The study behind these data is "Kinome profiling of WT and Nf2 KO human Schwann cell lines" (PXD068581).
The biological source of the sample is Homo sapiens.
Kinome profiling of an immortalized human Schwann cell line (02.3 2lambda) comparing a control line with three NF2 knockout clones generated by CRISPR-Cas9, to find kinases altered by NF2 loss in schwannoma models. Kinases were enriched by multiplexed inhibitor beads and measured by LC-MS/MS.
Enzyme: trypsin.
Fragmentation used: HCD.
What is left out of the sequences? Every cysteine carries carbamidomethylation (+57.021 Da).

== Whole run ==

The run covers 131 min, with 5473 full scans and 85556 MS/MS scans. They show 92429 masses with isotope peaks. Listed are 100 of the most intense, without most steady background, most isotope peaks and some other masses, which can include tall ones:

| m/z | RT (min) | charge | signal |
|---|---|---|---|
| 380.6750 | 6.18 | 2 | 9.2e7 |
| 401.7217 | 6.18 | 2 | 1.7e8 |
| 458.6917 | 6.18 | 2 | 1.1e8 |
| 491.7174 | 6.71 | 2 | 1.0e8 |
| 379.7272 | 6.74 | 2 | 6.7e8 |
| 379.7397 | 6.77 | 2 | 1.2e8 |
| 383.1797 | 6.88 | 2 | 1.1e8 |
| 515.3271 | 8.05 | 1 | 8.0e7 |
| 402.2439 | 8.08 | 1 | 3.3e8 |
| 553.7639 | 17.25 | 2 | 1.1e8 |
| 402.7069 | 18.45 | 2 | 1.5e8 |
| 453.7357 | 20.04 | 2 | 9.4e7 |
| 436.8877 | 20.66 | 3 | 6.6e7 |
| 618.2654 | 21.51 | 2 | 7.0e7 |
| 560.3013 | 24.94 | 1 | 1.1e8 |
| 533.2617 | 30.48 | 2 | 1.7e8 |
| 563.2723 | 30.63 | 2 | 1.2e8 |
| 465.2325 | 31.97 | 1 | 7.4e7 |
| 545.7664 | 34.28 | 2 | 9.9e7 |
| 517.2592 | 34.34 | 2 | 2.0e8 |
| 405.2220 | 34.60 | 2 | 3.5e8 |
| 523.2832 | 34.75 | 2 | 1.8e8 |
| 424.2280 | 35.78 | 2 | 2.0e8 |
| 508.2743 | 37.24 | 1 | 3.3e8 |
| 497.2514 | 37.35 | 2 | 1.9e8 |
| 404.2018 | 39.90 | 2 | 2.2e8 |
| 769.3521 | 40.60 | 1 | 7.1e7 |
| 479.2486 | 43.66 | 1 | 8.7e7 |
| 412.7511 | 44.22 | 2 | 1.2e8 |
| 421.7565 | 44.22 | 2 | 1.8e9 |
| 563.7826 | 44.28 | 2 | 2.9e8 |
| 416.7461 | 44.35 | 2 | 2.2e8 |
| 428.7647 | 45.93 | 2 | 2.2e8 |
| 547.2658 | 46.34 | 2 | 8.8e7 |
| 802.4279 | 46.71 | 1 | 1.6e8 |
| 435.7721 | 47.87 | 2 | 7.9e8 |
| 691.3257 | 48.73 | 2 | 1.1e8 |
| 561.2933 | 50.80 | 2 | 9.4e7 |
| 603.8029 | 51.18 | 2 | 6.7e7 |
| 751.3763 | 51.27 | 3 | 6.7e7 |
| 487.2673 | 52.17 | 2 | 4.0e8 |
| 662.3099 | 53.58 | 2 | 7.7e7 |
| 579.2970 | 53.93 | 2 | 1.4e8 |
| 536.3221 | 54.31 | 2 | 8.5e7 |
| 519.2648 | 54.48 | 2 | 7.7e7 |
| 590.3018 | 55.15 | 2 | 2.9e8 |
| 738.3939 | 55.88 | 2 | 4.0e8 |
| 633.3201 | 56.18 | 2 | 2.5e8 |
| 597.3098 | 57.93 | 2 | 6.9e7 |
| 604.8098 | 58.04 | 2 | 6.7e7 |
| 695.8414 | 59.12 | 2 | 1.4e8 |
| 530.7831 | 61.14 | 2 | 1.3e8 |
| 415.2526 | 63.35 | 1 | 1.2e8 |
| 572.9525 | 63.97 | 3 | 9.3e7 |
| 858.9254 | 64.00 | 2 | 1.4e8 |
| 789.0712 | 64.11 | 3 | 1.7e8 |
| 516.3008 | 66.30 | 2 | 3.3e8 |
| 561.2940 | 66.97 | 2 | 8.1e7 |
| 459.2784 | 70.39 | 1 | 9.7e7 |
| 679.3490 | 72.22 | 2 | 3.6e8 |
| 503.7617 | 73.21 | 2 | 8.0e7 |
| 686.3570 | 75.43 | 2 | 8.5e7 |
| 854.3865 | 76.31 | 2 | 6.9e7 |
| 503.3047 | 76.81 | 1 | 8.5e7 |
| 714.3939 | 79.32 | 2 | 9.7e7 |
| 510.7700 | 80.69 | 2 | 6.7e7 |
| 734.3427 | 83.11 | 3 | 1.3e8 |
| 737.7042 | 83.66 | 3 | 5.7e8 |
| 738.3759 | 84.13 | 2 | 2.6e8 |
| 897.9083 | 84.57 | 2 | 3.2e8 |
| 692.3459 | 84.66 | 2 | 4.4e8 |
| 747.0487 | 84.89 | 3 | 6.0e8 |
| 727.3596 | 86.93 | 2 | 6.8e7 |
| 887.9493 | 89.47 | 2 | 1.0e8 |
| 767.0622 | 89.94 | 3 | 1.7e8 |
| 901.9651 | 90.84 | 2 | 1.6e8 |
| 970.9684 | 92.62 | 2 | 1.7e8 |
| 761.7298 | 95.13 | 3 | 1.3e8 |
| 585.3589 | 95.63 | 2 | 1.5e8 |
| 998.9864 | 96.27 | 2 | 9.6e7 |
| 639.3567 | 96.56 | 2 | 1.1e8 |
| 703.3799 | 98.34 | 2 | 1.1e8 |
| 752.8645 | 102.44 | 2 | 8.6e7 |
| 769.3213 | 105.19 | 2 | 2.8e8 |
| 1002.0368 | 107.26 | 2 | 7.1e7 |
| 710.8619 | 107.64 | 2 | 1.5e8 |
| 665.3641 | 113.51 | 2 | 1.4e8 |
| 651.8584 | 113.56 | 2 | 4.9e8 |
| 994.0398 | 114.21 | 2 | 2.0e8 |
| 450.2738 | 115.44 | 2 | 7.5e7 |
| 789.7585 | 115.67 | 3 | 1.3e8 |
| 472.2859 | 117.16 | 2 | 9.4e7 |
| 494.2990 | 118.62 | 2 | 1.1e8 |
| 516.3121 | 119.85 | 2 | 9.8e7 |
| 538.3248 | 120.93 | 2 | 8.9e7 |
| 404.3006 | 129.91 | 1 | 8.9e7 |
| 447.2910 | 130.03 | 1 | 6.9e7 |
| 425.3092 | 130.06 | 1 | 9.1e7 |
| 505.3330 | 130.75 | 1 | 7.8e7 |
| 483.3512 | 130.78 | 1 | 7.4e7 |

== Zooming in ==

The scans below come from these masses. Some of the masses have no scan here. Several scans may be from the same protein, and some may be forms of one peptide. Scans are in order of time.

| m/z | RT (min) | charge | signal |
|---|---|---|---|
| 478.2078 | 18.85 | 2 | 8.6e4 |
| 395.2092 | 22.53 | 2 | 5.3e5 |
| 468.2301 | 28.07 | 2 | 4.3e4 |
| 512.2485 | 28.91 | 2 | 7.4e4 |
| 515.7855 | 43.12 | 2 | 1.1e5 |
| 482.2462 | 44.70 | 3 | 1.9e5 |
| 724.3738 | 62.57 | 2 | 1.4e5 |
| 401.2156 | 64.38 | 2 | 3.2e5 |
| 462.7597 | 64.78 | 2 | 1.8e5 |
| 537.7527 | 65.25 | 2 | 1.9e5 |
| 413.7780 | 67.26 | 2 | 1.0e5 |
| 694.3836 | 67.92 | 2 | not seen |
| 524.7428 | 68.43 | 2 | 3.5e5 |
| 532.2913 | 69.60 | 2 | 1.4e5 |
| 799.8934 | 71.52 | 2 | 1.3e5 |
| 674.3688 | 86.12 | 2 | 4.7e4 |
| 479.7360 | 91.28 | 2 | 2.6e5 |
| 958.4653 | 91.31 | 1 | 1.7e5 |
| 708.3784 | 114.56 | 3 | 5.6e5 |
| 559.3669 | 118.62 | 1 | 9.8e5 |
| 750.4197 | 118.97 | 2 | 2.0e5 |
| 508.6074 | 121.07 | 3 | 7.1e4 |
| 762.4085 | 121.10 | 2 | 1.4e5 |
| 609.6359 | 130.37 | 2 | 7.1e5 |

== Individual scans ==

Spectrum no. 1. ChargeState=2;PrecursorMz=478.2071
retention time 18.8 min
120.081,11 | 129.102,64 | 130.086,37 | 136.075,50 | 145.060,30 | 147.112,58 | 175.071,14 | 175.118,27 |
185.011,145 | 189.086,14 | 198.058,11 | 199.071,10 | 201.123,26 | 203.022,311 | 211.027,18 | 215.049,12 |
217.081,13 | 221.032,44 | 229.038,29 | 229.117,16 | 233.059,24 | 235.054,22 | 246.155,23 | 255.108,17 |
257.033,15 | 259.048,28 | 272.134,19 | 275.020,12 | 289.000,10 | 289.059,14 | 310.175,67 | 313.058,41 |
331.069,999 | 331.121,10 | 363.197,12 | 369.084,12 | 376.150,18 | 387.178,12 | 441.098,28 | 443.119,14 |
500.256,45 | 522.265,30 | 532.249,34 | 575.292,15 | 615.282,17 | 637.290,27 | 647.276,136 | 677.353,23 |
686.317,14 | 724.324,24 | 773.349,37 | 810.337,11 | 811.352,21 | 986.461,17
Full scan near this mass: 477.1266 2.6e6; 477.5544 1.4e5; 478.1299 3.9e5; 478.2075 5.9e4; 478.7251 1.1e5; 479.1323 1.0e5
Proposed sequence: SGSSDFEAR
Confidence: 0.90
Protein: Peroxisomal acyl-coenzyme A oxidase 3 (ACOX3, O15254)
Labelled peaks: imm F (120.08), b2 (145.06), y1 (175.12), y2 (246.16), y4 (522.27), y5 (637.29), y6 (724.32), y7 (811.35)

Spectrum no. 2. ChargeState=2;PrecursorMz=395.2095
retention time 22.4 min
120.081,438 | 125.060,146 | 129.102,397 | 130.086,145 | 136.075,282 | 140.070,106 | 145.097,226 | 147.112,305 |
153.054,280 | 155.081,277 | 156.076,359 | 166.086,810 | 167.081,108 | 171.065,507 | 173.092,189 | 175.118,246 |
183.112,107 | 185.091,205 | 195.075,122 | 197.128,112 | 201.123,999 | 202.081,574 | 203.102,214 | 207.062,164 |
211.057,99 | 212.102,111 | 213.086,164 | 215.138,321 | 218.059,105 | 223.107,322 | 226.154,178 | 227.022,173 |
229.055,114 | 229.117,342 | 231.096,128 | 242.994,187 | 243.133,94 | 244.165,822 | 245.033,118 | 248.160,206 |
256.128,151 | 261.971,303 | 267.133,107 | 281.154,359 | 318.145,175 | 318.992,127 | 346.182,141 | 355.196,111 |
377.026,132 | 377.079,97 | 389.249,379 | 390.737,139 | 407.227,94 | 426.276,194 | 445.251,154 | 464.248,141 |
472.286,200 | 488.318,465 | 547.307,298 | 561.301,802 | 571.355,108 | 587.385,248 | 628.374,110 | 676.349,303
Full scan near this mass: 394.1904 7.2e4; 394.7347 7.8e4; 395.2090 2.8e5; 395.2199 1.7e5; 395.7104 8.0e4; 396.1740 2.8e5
Proposed sequence: VEPGYPK
Confidence: 0.98
Protein: Matrix metalloproteinase-14 (MMP14, P50281)
Labelled peaks: y1-H2O (129.10), y1-NH3 (130.09), imm Y (136.08), y1 (147.11), a2 (201.12), y2-H2O (226.15), b2 (229.12), y2 (244.17), y5++ (281.15), internal PGY (318.15), y3 (407.23), y4 (464.25), y5 (561.30)

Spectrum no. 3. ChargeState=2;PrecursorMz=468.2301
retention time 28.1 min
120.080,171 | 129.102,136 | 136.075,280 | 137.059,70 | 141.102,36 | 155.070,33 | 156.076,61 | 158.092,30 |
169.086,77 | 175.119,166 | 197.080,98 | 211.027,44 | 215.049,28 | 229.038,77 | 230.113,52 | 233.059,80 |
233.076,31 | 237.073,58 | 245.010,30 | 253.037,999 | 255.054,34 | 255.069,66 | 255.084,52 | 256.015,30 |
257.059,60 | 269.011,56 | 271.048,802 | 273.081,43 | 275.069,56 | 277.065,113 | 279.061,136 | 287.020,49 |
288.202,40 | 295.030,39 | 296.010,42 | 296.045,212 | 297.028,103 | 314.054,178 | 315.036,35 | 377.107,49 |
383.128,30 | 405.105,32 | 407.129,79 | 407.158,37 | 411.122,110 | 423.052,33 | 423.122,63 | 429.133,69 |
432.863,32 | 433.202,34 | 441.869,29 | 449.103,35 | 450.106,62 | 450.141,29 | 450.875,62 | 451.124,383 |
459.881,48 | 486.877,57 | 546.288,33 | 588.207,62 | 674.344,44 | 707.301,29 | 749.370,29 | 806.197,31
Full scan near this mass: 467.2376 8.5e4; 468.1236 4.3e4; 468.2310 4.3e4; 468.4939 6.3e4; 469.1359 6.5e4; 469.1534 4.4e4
Proposed sequence: FNQLEER
Confidence: 0.90
Protein: Collectin-12 (COLEC12, Q5KU26)
Labelled peaks: imm F (120.08), y1-NH3 (158.09), y1 (175.12), y3 (433.20), y4 (546.29), y5 (674.34)

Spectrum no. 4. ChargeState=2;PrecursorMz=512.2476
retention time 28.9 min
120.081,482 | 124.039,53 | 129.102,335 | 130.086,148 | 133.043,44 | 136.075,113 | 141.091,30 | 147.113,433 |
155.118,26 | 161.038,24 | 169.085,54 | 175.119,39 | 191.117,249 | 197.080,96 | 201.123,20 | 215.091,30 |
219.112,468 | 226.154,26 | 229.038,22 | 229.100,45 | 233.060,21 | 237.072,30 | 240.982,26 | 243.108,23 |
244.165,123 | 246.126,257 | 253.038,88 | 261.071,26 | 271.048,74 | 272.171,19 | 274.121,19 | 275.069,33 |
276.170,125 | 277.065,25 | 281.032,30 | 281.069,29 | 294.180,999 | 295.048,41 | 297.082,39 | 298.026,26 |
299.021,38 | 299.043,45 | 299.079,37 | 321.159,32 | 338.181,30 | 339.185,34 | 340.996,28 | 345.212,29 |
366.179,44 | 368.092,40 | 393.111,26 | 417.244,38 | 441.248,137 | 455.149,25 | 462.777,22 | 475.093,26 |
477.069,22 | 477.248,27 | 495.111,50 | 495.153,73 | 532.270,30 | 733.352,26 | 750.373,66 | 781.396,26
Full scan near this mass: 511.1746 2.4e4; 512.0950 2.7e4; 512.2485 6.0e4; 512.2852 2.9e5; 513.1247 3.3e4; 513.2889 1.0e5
Proposed sequence: CIQNYTPK
Confidence: 0.95
Protein: Matrix metalloproteinase-14 (MMP14, P50281)
Labelled peaks: y1-H2O (129.10), y1-NH3 (130.09), a1 (133.04), imm Y (136.08), y1 (147.11), y2-H2O (226.15), y2 (244.17), a2 (246.13), b2 (274.12), y3 (345.21), y6-NH3 (733.35), y6 (750.37)

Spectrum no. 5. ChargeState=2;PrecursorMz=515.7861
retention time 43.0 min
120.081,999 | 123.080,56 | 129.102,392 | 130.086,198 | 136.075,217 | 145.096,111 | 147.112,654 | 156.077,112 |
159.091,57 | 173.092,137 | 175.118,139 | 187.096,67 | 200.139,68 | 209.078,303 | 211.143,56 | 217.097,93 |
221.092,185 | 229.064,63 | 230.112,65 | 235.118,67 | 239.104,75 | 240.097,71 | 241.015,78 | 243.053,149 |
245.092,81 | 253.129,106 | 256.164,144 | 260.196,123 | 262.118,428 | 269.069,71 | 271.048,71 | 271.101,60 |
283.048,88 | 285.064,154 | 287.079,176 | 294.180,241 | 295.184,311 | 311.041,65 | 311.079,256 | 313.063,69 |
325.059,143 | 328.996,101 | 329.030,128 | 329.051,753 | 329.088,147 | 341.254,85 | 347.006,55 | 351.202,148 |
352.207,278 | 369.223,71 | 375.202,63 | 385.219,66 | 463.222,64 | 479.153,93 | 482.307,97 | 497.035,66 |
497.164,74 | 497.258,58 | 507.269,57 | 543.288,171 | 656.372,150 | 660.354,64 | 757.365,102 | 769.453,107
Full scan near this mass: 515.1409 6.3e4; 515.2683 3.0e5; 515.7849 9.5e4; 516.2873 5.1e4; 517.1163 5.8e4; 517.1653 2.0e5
Proposed sequence: FNILGTHTK
Confidence: 0.99
Protein: Signal transducer and activator of transcription 1-alpha/beta (STAT1, P42224)
Labelled peaks: imm F (120.08), y1-H2O (129.10), y1-NH3 (130.09), y1 (147.11), b2-NH3 (245.09), b2 (262.12), b3 (375.20), y3 (385.22), p-NH3++ (507.27), y5 (543.29), y6 (656.37), y7 (769.45)

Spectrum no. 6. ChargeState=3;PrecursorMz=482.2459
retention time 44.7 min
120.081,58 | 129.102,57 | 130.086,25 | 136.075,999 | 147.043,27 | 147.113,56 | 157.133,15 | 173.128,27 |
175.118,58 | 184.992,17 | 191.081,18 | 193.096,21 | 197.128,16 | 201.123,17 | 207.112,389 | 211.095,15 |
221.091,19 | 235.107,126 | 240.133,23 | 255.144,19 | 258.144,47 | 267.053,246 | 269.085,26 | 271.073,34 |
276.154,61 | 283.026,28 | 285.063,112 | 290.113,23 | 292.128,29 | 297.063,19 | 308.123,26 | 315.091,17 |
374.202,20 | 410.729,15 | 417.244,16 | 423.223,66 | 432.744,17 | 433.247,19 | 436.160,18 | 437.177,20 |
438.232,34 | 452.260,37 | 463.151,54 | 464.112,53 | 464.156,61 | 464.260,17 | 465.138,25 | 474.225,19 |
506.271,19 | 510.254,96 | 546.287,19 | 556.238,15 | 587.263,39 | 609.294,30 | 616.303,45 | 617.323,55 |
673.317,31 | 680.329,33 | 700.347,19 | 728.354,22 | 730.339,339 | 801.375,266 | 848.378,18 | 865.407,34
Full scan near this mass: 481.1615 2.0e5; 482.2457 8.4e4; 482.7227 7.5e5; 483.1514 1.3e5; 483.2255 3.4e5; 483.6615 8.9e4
Proposed sequence: KEEAEIQAELER
Confidence: 0.90
Protein: Serine/threonine-protein kinase tousled-like 2 (TLK2, Q86UE8) (or a close relative)
Labelled peaks: y1 (175.12), b2-H2O (240.13), b2 (258.14), y3 (417.24), y4 (546.29), b5 (587.26), y5 (617.32), b6 (700.35), y6-NH3 (728.35)

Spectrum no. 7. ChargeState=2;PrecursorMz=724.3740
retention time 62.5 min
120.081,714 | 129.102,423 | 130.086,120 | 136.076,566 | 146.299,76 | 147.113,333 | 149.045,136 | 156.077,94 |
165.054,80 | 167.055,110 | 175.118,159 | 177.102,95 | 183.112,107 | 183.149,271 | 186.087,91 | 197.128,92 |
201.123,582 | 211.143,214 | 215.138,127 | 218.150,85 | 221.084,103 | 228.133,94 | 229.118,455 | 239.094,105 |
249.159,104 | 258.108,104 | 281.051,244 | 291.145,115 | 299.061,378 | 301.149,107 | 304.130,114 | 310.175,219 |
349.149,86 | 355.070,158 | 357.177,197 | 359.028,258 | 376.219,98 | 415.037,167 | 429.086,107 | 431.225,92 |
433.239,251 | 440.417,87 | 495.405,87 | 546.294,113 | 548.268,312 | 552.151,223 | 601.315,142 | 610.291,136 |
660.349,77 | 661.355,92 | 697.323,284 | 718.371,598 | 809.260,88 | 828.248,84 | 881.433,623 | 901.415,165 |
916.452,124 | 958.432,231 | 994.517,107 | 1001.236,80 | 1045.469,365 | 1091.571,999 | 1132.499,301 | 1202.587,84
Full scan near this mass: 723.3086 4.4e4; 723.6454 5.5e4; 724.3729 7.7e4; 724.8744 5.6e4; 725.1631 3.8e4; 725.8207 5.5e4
Proposed sequence: VEQPLYGLDGSAAK
Confidence: 0.99
Protein: Serine/threonine-protein kinase tousled-like 2 (TLK2, Q86UE8)
Labelled peaks: y1-H2O (129.10), y1-NH3 (130.09), imm Y (136.08), y1 (147.11), internal PL-CO (183.15), a2 (201.12), internal PL (211.14), y2 (218.15), b2 (229.12), internal EQ (258.11), b3 (357.18), y4 (376.22), internal PLYG (431.23), y5 (433.24), y11++ (546.29), y6 (548.27), y12-H2O++ (601.32), y7 (661.36), y8 (718.37), y9 (881.43), y10 (994.52), y11 (1091.57)

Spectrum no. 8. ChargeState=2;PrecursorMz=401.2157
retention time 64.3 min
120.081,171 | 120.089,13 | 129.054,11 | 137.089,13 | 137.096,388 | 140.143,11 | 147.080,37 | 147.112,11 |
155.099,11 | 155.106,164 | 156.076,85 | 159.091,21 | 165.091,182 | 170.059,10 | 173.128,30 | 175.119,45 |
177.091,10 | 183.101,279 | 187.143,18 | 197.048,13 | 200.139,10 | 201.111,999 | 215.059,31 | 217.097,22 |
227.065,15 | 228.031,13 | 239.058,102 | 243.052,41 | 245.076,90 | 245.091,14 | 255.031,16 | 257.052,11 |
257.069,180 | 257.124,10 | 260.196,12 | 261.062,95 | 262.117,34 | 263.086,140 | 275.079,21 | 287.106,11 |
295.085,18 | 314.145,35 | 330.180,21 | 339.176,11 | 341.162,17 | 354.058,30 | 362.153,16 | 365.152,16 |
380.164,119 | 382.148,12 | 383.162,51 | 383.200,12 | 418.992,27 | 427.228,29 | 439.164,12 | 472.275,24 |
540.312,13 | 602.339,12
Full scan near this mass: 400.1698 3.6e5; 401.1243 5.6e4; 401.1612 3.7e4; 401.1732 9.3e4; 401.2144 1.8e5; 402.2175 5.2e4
Against scan 5, the neutral mass is about 229.14 Da lighter. The peaks in common include that scan's b2. Shifted by that mass: that scan's y3 to 156.08 (y1 here), y5 to 314.15 (y3 here), y6 to 427.23 (y4 here), y7 to 540.31 (y5 here).
Proposed sequence: FNILGTH
Confidence: 0.75
Protein: Signal transducer and activator of transcription 1-alpha/beta (STAT1, P42224), if the peptide is right
Labelled peaks: imm F (120.08), y1 (156.08), b2-NH3 (245.09), y2 (257.12), b2 (262.12), y3 (314.15), y4 (427.23), y5 (540.31)

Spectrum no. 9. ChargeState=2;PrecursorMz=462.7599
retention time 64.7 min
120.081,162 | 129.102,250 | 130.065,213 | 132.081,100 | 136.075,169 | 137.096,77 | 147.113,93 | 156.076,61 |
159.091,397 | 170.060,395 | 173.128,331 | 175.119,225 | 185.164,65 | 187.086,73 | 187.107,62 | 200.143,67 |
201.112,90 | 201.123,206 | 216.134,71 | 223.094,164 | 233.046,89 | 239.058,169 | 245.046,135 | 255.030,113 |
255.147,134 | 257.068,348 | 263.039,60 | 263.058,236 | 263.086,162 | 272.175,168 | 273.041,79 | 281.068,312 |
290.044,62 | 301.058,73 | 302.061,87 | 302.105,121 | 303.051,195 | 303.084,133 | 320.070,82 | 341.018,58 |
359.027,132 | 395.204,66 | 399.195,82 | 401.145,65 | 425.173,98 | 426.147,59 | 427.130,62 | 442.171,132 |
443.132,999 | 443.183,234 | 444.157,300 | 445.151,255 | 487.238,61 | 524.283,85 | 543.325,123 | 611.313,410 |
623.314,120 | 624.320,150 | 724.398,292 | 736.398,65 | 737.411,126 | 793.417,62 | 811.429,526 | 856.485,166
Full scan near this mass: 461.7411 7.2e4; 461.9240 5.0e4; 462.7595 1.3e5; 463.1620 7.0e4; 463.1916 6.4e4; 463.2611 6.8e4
Proposed sequence: ISLSFTTR
Confidence: 0.99
Protein: Keratin, type I cytoskeletal 23 (KRT23, Q9C075) (or a close relative), a common contaminant
Labelled peaks: imm F (120.08), a2 (173.13), y1 (175.12), b2 (201.12), y4 (524.28), y5 (611.31), y6 (724.40), y7-H2O (793.42), y7 (811.43)

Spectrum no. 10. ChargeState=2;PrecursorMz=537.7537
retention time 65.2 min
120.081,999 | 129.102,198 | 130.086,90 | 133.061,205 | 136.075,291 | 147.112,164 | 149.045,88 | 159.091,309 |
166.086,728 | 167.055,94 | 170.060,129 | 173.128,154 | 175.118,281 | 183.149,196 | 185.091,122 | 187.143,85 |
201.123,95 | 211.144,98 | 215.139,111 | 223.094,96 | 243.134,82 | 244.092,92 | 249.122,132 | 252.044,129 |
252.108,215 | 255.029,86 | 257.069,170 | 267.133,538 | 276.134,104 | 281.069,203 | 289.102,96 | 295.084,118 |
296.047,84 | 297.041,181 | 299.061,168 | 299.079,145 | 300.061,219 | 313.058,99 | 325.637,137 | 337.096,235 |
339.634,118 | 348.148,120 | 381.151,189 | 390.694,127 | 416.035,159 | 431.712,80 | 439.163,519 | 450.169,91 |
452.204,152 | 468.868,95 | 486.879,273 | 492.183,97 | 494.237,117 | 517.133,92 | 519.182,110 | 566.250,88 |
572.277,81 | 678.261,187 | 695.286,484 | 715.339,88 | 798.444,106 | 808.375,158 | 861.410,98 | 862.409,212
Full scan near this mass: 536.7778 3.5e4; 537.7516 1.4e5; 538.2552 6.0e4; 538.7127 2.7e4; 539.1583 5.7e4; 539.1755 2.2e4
Proposed sequence: WQHNEITF
Confidence: 0.98
Protein: Matrix metalloproteinase-14 (MMP14, P50281)
Labelled peaks: imm F (120.08), imm W (159.09), y1 (166.09), y2-H2O (249.12), y2 (267.13), b5-NH3++ (339.63), b5++ (348.15), internal HNE (381.15), b3 (452.20), internal HNEI (494.24), b4 (566.25), b5-NH3 (678.26), b5 (695.29), b6 (808.38)

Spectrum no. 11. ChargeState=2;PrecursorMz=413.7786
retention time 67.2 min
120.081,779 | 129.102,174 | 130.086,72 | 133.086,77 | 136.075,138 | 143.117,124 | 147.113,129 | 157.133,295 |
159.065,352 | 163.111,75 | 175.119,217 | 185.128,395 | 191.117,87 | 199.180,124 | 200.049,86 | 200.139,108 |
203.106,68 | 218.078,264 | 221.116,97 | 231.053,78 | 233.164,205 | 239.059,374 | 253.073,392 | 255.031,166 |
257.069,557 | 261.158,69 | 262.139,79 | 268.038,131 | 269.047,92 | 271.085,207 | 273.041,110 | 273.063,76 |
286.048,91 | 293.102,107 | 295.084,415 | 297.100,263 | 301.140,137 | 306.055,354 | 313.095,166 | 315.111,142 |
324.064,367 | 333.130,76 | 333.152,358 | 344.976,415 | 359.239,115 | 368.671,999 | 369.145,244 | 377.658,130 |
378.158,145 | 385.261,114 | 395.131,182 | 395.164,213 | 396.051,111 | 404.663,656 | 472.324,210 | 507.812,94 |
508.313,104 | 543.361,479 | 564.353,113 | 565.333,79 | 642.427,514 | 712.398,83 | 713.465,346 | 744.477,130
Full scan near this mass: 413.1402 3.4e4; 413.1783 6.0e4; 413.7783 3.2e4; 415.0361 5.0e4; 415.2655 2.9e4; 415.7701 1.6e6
Proposed sequence: LAVAIALR
Confidence: 0.99
Protein: Peroxisomal acyl-coenzyme A oxidase 3 (ACOX3, O15254)
Labelled peaks: a2 (157.13), y1 (175.12), b2 (185.13), y3 (359.24), y4 (472.32), y5 (543.36), y6 (642.43), y7 (713.47)

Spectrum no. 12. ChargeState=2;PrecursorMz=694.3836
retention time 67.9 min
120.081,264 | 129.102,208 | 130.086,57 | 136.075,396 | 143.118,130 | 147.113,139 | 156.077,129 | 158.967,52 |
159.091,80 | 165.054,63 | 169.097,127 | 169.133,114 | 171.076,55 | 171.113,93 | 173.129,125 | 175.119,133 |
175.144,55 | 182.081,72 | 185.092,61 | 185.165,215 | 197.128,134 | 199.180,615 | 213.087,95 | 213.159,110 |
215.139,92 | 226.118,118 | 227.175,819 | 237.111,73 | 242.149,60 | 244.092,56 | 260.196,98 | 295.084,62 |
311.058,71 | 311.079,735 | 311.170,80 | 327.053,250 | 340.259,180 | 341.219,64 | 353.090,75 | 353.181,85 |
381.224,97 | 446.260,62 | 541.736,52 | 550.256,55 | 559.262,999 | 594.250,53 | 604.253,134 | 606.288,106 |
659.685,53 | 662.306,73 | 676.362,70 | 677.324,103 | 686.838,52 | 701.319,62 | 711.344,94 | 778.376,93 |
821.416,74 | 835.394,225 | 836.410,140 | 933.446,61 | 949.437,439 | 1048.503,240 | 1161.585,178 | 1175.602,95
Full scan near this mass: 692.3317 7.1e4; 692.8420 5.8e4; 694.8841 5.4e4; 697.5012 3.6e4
Proposed sequence: ILLVNGTACGEIK
Confidence: 0.99
Protein: Serine/threonine-protein kinase tousled-like 2 (TLK2, Q86UE8)
Labelled peaks: y1-H2O (129.10), y1-NH3 (130.09), y1 (147.11), a2 (199.18), b2 (227.18), y2 (260.20), b3 (340.26), y4 (446.26), y5 (606.29), y6 (677.32), y7 (778.38), y8 (835.39), y9 (949.44), y10 (1048.50), y11 (1161.59)

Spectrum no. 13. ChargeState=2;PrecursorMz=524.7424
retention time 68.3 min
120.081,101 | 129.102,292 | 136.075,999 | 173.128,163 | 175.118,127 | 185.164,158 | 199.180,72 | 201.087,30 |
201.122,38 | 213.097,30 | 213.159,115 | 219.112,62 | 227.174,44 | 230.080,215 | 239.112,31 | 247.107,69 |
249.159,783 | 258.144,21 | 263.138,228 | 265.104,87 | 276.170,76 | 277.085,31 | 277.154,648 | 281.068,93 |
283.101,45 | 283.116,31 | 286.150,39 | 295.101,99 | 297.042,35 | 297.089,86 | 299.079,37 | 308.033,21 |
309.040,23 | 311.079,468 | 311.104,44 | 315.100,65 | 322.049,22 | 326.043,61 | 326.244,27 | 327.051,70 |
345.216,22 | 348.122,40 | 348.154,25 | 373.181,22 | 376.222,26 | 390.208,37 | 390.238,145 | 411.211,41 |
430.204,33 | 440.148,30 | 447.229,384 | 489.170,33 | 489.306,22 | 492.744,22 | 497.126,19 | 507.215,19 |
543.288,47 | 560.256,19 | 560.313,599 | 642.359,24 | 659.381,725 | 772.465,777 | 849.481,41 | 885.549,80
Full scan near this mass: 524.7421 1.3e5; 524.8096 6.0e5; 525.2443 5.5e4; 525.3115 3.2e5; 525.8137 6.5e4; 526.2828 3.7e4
Proposed sequence: none found

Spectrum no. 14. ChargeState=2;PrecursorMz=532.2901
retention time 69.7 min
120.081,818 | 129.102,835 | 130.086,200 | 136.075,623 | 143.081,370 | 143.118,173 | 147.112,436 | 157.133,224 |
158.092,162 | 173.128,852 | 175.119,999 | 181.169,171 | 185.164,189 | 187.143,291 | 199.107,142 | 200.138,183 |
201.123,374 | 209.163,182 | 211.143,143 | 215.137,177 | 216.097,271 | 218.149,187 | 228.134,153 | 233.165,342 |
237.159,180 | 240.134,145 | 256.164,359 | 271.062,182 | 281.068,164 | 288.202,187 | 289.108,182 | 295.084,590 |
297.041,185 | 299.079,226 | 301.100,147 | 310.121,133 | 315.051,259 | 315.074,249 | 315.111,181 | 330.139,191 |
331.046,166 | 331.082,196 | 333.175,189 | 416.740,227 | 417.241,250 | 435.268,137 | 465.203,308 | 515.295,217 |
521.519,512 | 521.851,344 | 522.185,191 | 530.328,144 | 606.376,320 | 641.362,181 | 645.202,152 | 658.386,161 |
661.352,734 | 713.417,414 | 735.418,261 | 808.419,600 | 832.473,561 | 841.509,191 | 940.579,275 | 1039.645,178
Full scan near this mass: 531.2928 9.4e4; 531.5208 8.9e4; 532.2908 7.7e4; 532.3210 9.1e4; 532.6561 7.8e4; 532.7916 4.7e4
Proposed sequence: AALFGSLADAK
Confidence: 0.99
Protein: Ubiquitin conjugation factor E4 A (UBE4A, Q14139)
Labelled peaks: imm F (120.08), y1-H2O (129.10), y1-NH3 (130.09), b2 (143.08), y1 (147.11), y2-H2O (200.14), y2-NH3 (201.12), y2 (218.15), b3 (256.16), y3 (333.18), y7 (661.35), y8 (808.42)

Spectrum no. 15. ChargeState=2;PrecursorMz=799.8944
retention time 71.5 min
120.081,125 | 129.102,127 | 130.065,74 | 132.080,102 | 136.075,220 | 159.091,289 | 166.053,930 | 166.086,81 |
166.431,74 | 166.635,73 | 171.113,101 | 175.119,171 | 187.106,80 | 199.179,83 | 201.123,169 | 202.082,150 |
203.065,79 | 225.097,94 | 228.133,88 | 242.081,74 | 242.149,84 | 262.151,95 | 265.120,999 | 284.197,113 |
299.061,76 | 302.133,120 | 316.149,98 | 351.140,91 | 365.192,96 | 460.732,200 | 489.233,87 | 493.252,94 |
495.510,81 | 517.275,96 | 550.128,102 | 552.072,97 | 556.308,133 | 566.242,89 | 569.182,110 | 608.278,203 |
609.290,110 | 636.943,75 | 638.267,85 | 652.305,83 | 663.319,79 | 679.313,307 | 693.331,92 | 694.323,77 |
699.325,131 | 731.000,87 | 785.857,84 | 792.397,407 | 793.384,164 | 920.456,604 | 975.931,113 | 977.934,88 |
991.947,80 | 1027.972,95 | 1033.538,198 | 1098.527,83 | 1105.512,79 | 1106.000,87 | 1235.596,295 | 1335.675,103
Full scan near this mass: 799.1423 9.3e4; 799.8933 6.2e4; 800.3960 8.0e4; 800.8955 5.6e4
Proposed sequence: VQHQDALQISDVVM[+15.9949]
Confidence: 0.99
Protein: Importin subunit beta-1 (KPNB1, Q14974)
Labelled peaks: y1 (166.05), y2-CH4SO (201.12), internal SD (203.07), b2 (228.13), internal LQ (242.15), y2 (265.12), internal SDV (302.13), internal ISD (316.15), b3 (365.19), b8++ (460.73), b4 (493.25), b9++ (517.28), y5 (566.24), b5 (608.28), b6 (679.31), b7 (792.40), b8 (920.46), b9 (1033.54), b11 (1235.60)

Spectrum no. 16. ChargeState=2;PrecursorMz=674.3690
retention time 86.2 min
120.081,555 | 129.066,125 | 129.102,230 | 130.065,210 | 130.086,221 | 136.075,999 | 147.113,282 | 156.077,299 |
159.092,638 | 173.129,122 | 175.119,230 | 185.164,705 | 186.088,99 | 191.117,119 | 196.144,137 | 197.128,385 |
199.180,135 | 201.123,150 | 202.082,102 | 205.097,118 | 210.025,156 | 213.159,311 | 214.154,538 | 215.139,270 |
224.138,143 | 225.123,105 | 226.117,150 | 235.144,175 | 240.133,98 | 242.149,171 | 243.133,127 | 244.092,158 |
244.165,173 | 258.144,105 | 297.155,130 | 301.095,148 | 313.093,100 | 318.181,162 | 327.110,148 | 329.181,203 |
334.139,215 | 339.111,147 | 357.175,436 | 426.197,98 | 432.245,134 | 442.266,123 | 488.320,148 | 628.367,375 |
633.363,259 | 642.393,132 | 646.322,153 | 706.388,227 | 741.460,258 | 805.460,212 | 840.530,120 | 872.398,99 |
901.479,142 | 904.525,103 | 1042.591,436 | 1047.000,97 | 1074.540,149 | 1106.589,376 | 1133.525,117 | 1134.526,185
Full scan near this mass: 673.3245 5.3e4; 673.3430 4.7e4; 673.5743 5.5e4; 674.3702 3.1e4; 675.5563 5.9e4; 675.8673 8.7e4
Proposed sequence: QISDVVM[+15.9949]ASLLR
Confidence: 0.99
Protein: Importin subunit beta-1 (KPNB1, Q14974)
Labelled peaks: y1 (175.12), a2 (214.15), b2-H2O (224.14), b2-NH3 (225.12), b2 (242.15), b3 (329.18), b4-H2O (426.20), y4 (488.32), y6-CH4SO (642.39), y6 (706.39), y7-CH4SO (741.46), y7 (805.46), y8-CH4SO (840.53), y8 (904.53), y10-CH4SO (1042.59), y10 (1106.59)

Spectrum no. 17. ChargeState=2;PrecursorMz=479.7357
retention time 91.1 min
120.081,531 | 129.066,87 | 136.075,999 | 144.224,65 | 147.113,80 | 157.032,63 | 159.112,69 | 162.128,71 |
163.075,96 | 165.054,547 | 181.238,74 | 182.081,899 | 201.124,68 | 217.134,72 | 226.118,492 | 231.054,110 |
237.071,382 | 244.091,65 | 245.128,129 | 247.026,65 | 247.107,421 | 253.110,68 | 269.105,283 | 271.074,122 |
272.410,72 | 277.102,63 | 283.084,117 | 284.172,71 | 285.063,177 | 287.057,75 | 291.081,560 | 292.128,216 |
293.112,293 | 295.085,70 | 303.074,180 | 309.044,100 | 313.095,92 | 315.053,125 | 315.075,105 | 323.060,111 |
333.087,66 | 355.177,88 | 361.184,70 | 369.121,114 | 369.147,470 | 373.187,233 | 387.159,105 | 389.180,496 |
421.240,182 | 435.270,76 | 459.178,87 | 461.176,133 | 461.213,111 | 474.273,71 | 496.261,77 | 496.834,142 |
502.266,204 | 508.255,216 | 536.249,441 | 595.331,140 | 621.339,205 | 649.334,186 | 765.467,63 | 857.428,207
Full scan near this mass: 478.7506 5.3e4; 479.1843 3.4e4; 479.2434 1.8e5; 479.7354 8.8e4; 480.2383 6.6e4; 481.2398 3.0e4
Proposed sequence: FPQYLQY
Confidence: 0.95
Protein: Alpha-S2-casein (CSN1S2, P02663, Bos taurus), a common contaminant
Labelled peaks: imm F (120.08), imm Y (136.08), y1 (182.08), a2 (217.13), b2 (245.13), y2-H2O (292.13), y2-NH3 (293.11), b3-H2O (355.18), b3 (373.19), internal PQY (389.18), internal PQYL (502.27), a4 (508.26), b4 (536.25), a5 (621.34), b5 (649.33)

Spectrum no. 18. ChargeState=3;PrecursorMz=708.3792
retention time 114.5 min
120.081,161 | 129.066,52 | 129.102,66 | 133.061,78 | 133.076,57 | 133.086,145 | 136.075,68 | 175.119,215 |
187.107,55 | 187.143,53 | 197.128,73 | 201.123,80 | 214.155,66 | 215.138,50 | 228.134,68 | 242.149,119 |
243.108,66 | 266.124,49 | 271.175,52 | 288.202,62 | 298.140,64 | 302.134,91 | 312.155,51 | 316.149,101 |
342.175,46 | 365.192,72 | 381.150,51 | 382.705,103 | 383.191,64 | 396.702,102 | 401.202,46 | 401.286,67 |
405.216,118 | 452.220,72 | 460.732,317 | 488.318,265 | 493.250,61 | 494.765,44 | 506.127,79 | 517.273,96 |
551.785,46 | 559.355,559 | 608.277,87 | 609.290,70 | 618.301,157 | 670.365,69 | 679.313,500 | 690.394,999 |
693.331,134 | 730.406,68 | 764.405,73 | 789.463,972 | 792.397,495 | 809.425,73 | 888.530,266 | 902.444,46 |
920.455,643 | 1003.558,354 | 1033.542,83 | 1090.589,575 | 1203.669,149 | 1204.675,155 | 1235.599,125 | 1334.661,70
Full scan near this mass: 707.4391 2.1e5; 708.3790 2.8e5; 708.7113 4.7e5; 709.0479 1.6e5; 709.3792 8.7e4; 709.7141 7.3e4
Relative to scan 15, this peptide measures about 524.34 Da heavier. The peaks in common include that scan's b5, b6, b7, b8, b8++, b9, b9++ and b11. Moved by the same mass: that scan's y1 to 690.39 (y6 here), y2 to 789.46 (y7 here), y5 to 1090.59 (y10 here).
Proposed sequence: VQHQDALQISDVVMASLLR
Confidence: 0.99
Protein: Importin subunit beta-1 (KPNB1, Q14974)
Labelled peaks: y1 (175.12), internal IS (201.12), internal LQ-CO (214.16), b2 (228.13), internal LQ (242.15), internal QH (266.12), y2-NH3 (271.18), y2 (288.20), internal ISD-H2O (298.14), internal SDV (302.13), internal ISD (316.15), b3 (365.19), internal HQD (381.15), b7++ (396.70), internal SDVV (401.20), y3 (401.29), b8-NH3++ (452.22), b8++ (460.73), y4 (488.32), b4 (493.25), b9++ (517.27), b10-H2O++ (551.79), y5 (559.36), b5 (608.28), b11++ (618.30), b6 (679.31), y6 (690.39), a7 (764.41), y7 (789.46), b7 (792.40), y8 (888.53), b8-H2O (902.44), b8 (920.46), y9 (1003.56), b9 (1033.54), y10 (1090.59), y11 (1203.67), y11 13C (1204.68), b11 (1235.60), b12 (1334.66)

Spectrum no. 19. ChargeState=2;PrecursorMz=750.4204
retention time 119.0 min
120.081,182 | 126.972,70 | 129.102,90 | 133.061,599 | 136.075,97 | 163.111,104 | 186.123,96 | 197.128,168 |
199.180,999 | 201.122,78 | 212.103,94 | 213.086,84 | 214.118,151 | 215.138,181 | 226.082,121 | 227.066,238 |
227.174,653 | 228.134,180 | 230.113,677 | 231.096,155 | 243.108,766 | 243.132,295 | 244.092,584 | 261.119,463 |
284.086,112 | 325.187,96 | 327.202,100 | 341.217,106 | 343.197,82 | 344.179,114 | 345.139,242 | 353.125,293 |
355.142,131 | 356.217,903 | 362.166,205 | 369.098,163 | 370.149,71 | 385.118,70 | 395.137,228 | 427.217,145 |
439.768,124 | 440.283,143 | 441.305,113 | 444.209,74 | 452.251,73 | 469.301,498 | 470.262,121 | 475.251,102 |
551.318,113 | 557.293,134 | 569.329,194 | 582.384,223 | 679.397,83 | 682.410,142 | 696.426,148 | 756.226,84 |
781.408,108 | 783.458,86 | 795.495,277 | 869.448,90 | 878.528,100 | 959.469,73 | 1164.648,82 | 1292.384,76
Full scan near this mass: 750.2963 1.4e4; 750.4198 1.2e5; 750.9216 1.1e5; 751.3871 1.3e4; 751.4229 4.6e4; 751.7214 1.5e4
Proposed sequence: IIELLNVTELTQN
Confidence: 0.99
Protein: Signal transducer and activator of transcription 1-alpha/beta (STAT1, P42224)
Labelled peaks: y1 (133.06), internal NV-CO (186.12), internal LT-H2O (197.13), a2 (199.18), internal VT (201.12), internal TQ-H2O (212.10), internal TE-H2O (213.09), internal NV (214.12), internal LT (215.14), b2 (227.17), internal LN (228.13), internal TQ (230.11), internal TE (231.10), y2-H2O (243.11), internal IE (243.13), y2-NH3 (244.09), y2 (261.12), internal LTQ-H2O (325.19), internal LNV (327.20), internal LLN (341.22), internal LTQ (343.20), internal TEL (344.18), y3-NH3 (345.14), b3 (356.22), y3 (362.17), internal LLNV (440.28), a4 (441.31), internal NVTE (444.21), b4 (469.30), internal ELLN (470.26), y4 (475.25), b5 (582.38), b6-NH3 (679.40), b6 (696.43), b7 (795.50), b8-H2O (878.53)

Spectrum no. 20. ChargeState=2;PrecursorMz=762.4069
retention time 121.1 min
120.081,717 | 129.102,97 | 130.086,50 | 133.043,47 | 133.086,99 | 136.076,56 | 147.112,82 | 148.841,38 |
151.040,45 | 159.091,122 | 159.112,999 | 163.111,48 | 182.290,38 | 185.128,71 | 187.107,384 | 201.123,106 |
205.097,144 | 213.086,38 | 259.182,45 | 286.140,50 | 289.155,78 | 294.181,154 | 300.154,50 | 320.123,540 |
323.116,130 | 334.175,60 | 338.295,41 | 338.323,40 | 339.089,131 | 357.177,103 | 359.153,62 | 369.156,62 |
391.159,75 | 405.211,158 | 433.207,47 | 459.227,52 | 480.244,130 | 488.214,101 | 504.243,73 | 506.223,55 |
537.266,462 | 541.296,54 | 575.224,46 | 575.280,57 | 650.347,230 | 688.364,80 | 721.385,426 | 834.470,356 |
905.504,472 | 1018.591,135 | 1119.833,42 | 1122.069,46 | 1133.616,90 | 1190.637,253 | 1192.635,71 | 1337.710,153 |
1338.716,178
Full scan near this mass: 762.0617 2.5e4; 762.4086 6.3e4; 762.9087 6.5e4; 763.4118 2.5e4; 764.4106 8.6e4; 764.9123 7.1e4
Proposed sequence: SVFGDIALAIGGEFK
Confidence: 0.99
Protein: Importin subunit beta-1 (KPNB1, Q14974)
Labelled peaks: imm F (120.08), y1-H2O (129.10), y1-NH3 (130.09), y1 (147.11), a2 (159.11), internal IA (185.13), b2 (187.11), internal FG (205.10), internal GDI (286.14), y2 (294.18), internal DIA (300.15), internal FGD (320.12), b3 (334.18), internal GDIA (357.18), internal GGEF (391.16), y3-H2O (405.21), internal FGDI (433.21), y4 (480.24), b5-H2O (488.21), b5 (506.22), y5 (537.27), y6 (650.35), y7 (721.39), y8 (834.47), y9 (905.50), y10 (1018.59), y11 (1133.62), y12 (1190.64), y13 (1337.71), y13 13C (1338.72)

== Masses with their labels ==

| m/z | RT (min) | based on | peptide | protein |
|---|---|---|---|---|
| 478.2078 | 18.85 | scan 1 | SGSSDFEAR | ACOX3 |
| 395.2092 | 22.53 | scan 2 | VEPGYPK | MMP14 |
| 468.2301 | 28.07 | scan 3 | FNQLEER | COLEC12 |
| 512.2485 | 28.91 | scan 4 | CIQNYTPK | MMP14 |
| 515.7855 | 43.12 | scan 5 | FNILGTHTK | STAT1 |
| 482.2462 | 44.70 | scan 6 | KEEAEIQAELER | TLK2 (or a close relative) |
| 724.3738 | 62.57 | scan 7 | VEQPLYGLDGSAAK | TLK2 |
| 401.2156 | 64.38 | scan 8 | FNILGTH (uncertain) | STAT1, if the peptide is right |
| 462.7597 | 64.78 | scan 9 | ISLSFTTR | KRT23 (or a close relative), a contaminant |
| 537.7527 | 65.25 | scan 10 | WQHNEITF | MMP14 |
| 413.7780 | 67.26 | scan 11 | LAVAIALR | ACOX3 |
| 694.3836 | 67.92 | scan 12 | ILLVNGTACGEIK | TLK2 |
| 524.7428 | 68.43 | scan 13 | unknown | - |
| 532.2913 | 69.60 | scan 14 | AALFGSLADAK | UBE4A |
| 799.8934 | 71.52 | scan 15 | VQHQDALQISDVVM[+15.9949] | KPNB1 |
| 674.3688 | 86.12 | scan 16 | QISDVVM[+15.9949]ASLLR | KPNB1 |
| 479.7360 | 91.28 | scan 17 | FPQYLQY | CSN1S2 of Bos taurus, a contaminant |
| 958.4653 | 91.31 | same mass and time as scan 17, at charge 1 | FPQYLQY | CSN1S2 of Bos taurus, a contaminant |
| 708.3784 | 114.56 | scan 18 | VQHQDALQISDVVMASLLR | KPNB1 |
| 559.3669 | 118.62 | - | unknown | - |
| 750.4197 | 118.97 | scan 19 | IIELLNVTELTQN | STAT1 |
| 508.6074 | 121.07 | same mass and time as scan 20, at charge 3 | SVFGDIALAIGGEFK | KPNB1 |
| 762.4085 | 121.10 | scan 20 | SVFGDIALAIGGEFK | KPNB1 |
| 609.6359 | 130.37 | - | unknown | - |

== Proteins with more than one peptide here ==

- Scans 1 and 11: 2 peptides of Peroxisomal acyl-coenzyme A oxidase 3 (ACOX3, O15254). These scans cover residues 321-328 and 539-547 of its 700 residues.
- Scans 2, 4 and 10: 3 peptides of Matrix metalloproteinase-14 (MMP14, P50281). These scans cover residues 119-134 and 493-499 of its 582 residues.
- Scans 5 and 19: 2 peptides of Signal transducer and activator of transcription 1-alpha/beta (STAT1, P42224). These scans cover residues 217-229 and 380-388 of its 750 residues. Scan 8 may belong here too.
- Scans 6, 7 and 12: 3 peptides of Serine/threonine-protein kinase tousled-like 2 (TLK2, Q86UE8). These scans cover residues 124-137, 418-429 and 598-610 of its 772 residues. 1 of the peptides could also come from a close relative.
- Scans 15, 16, 18 and 20: 4 peptides of Importin subunit beta-1 (KPNB1, Q14974). These scans cover residues 595-613 and 715-729 of its 876 residues.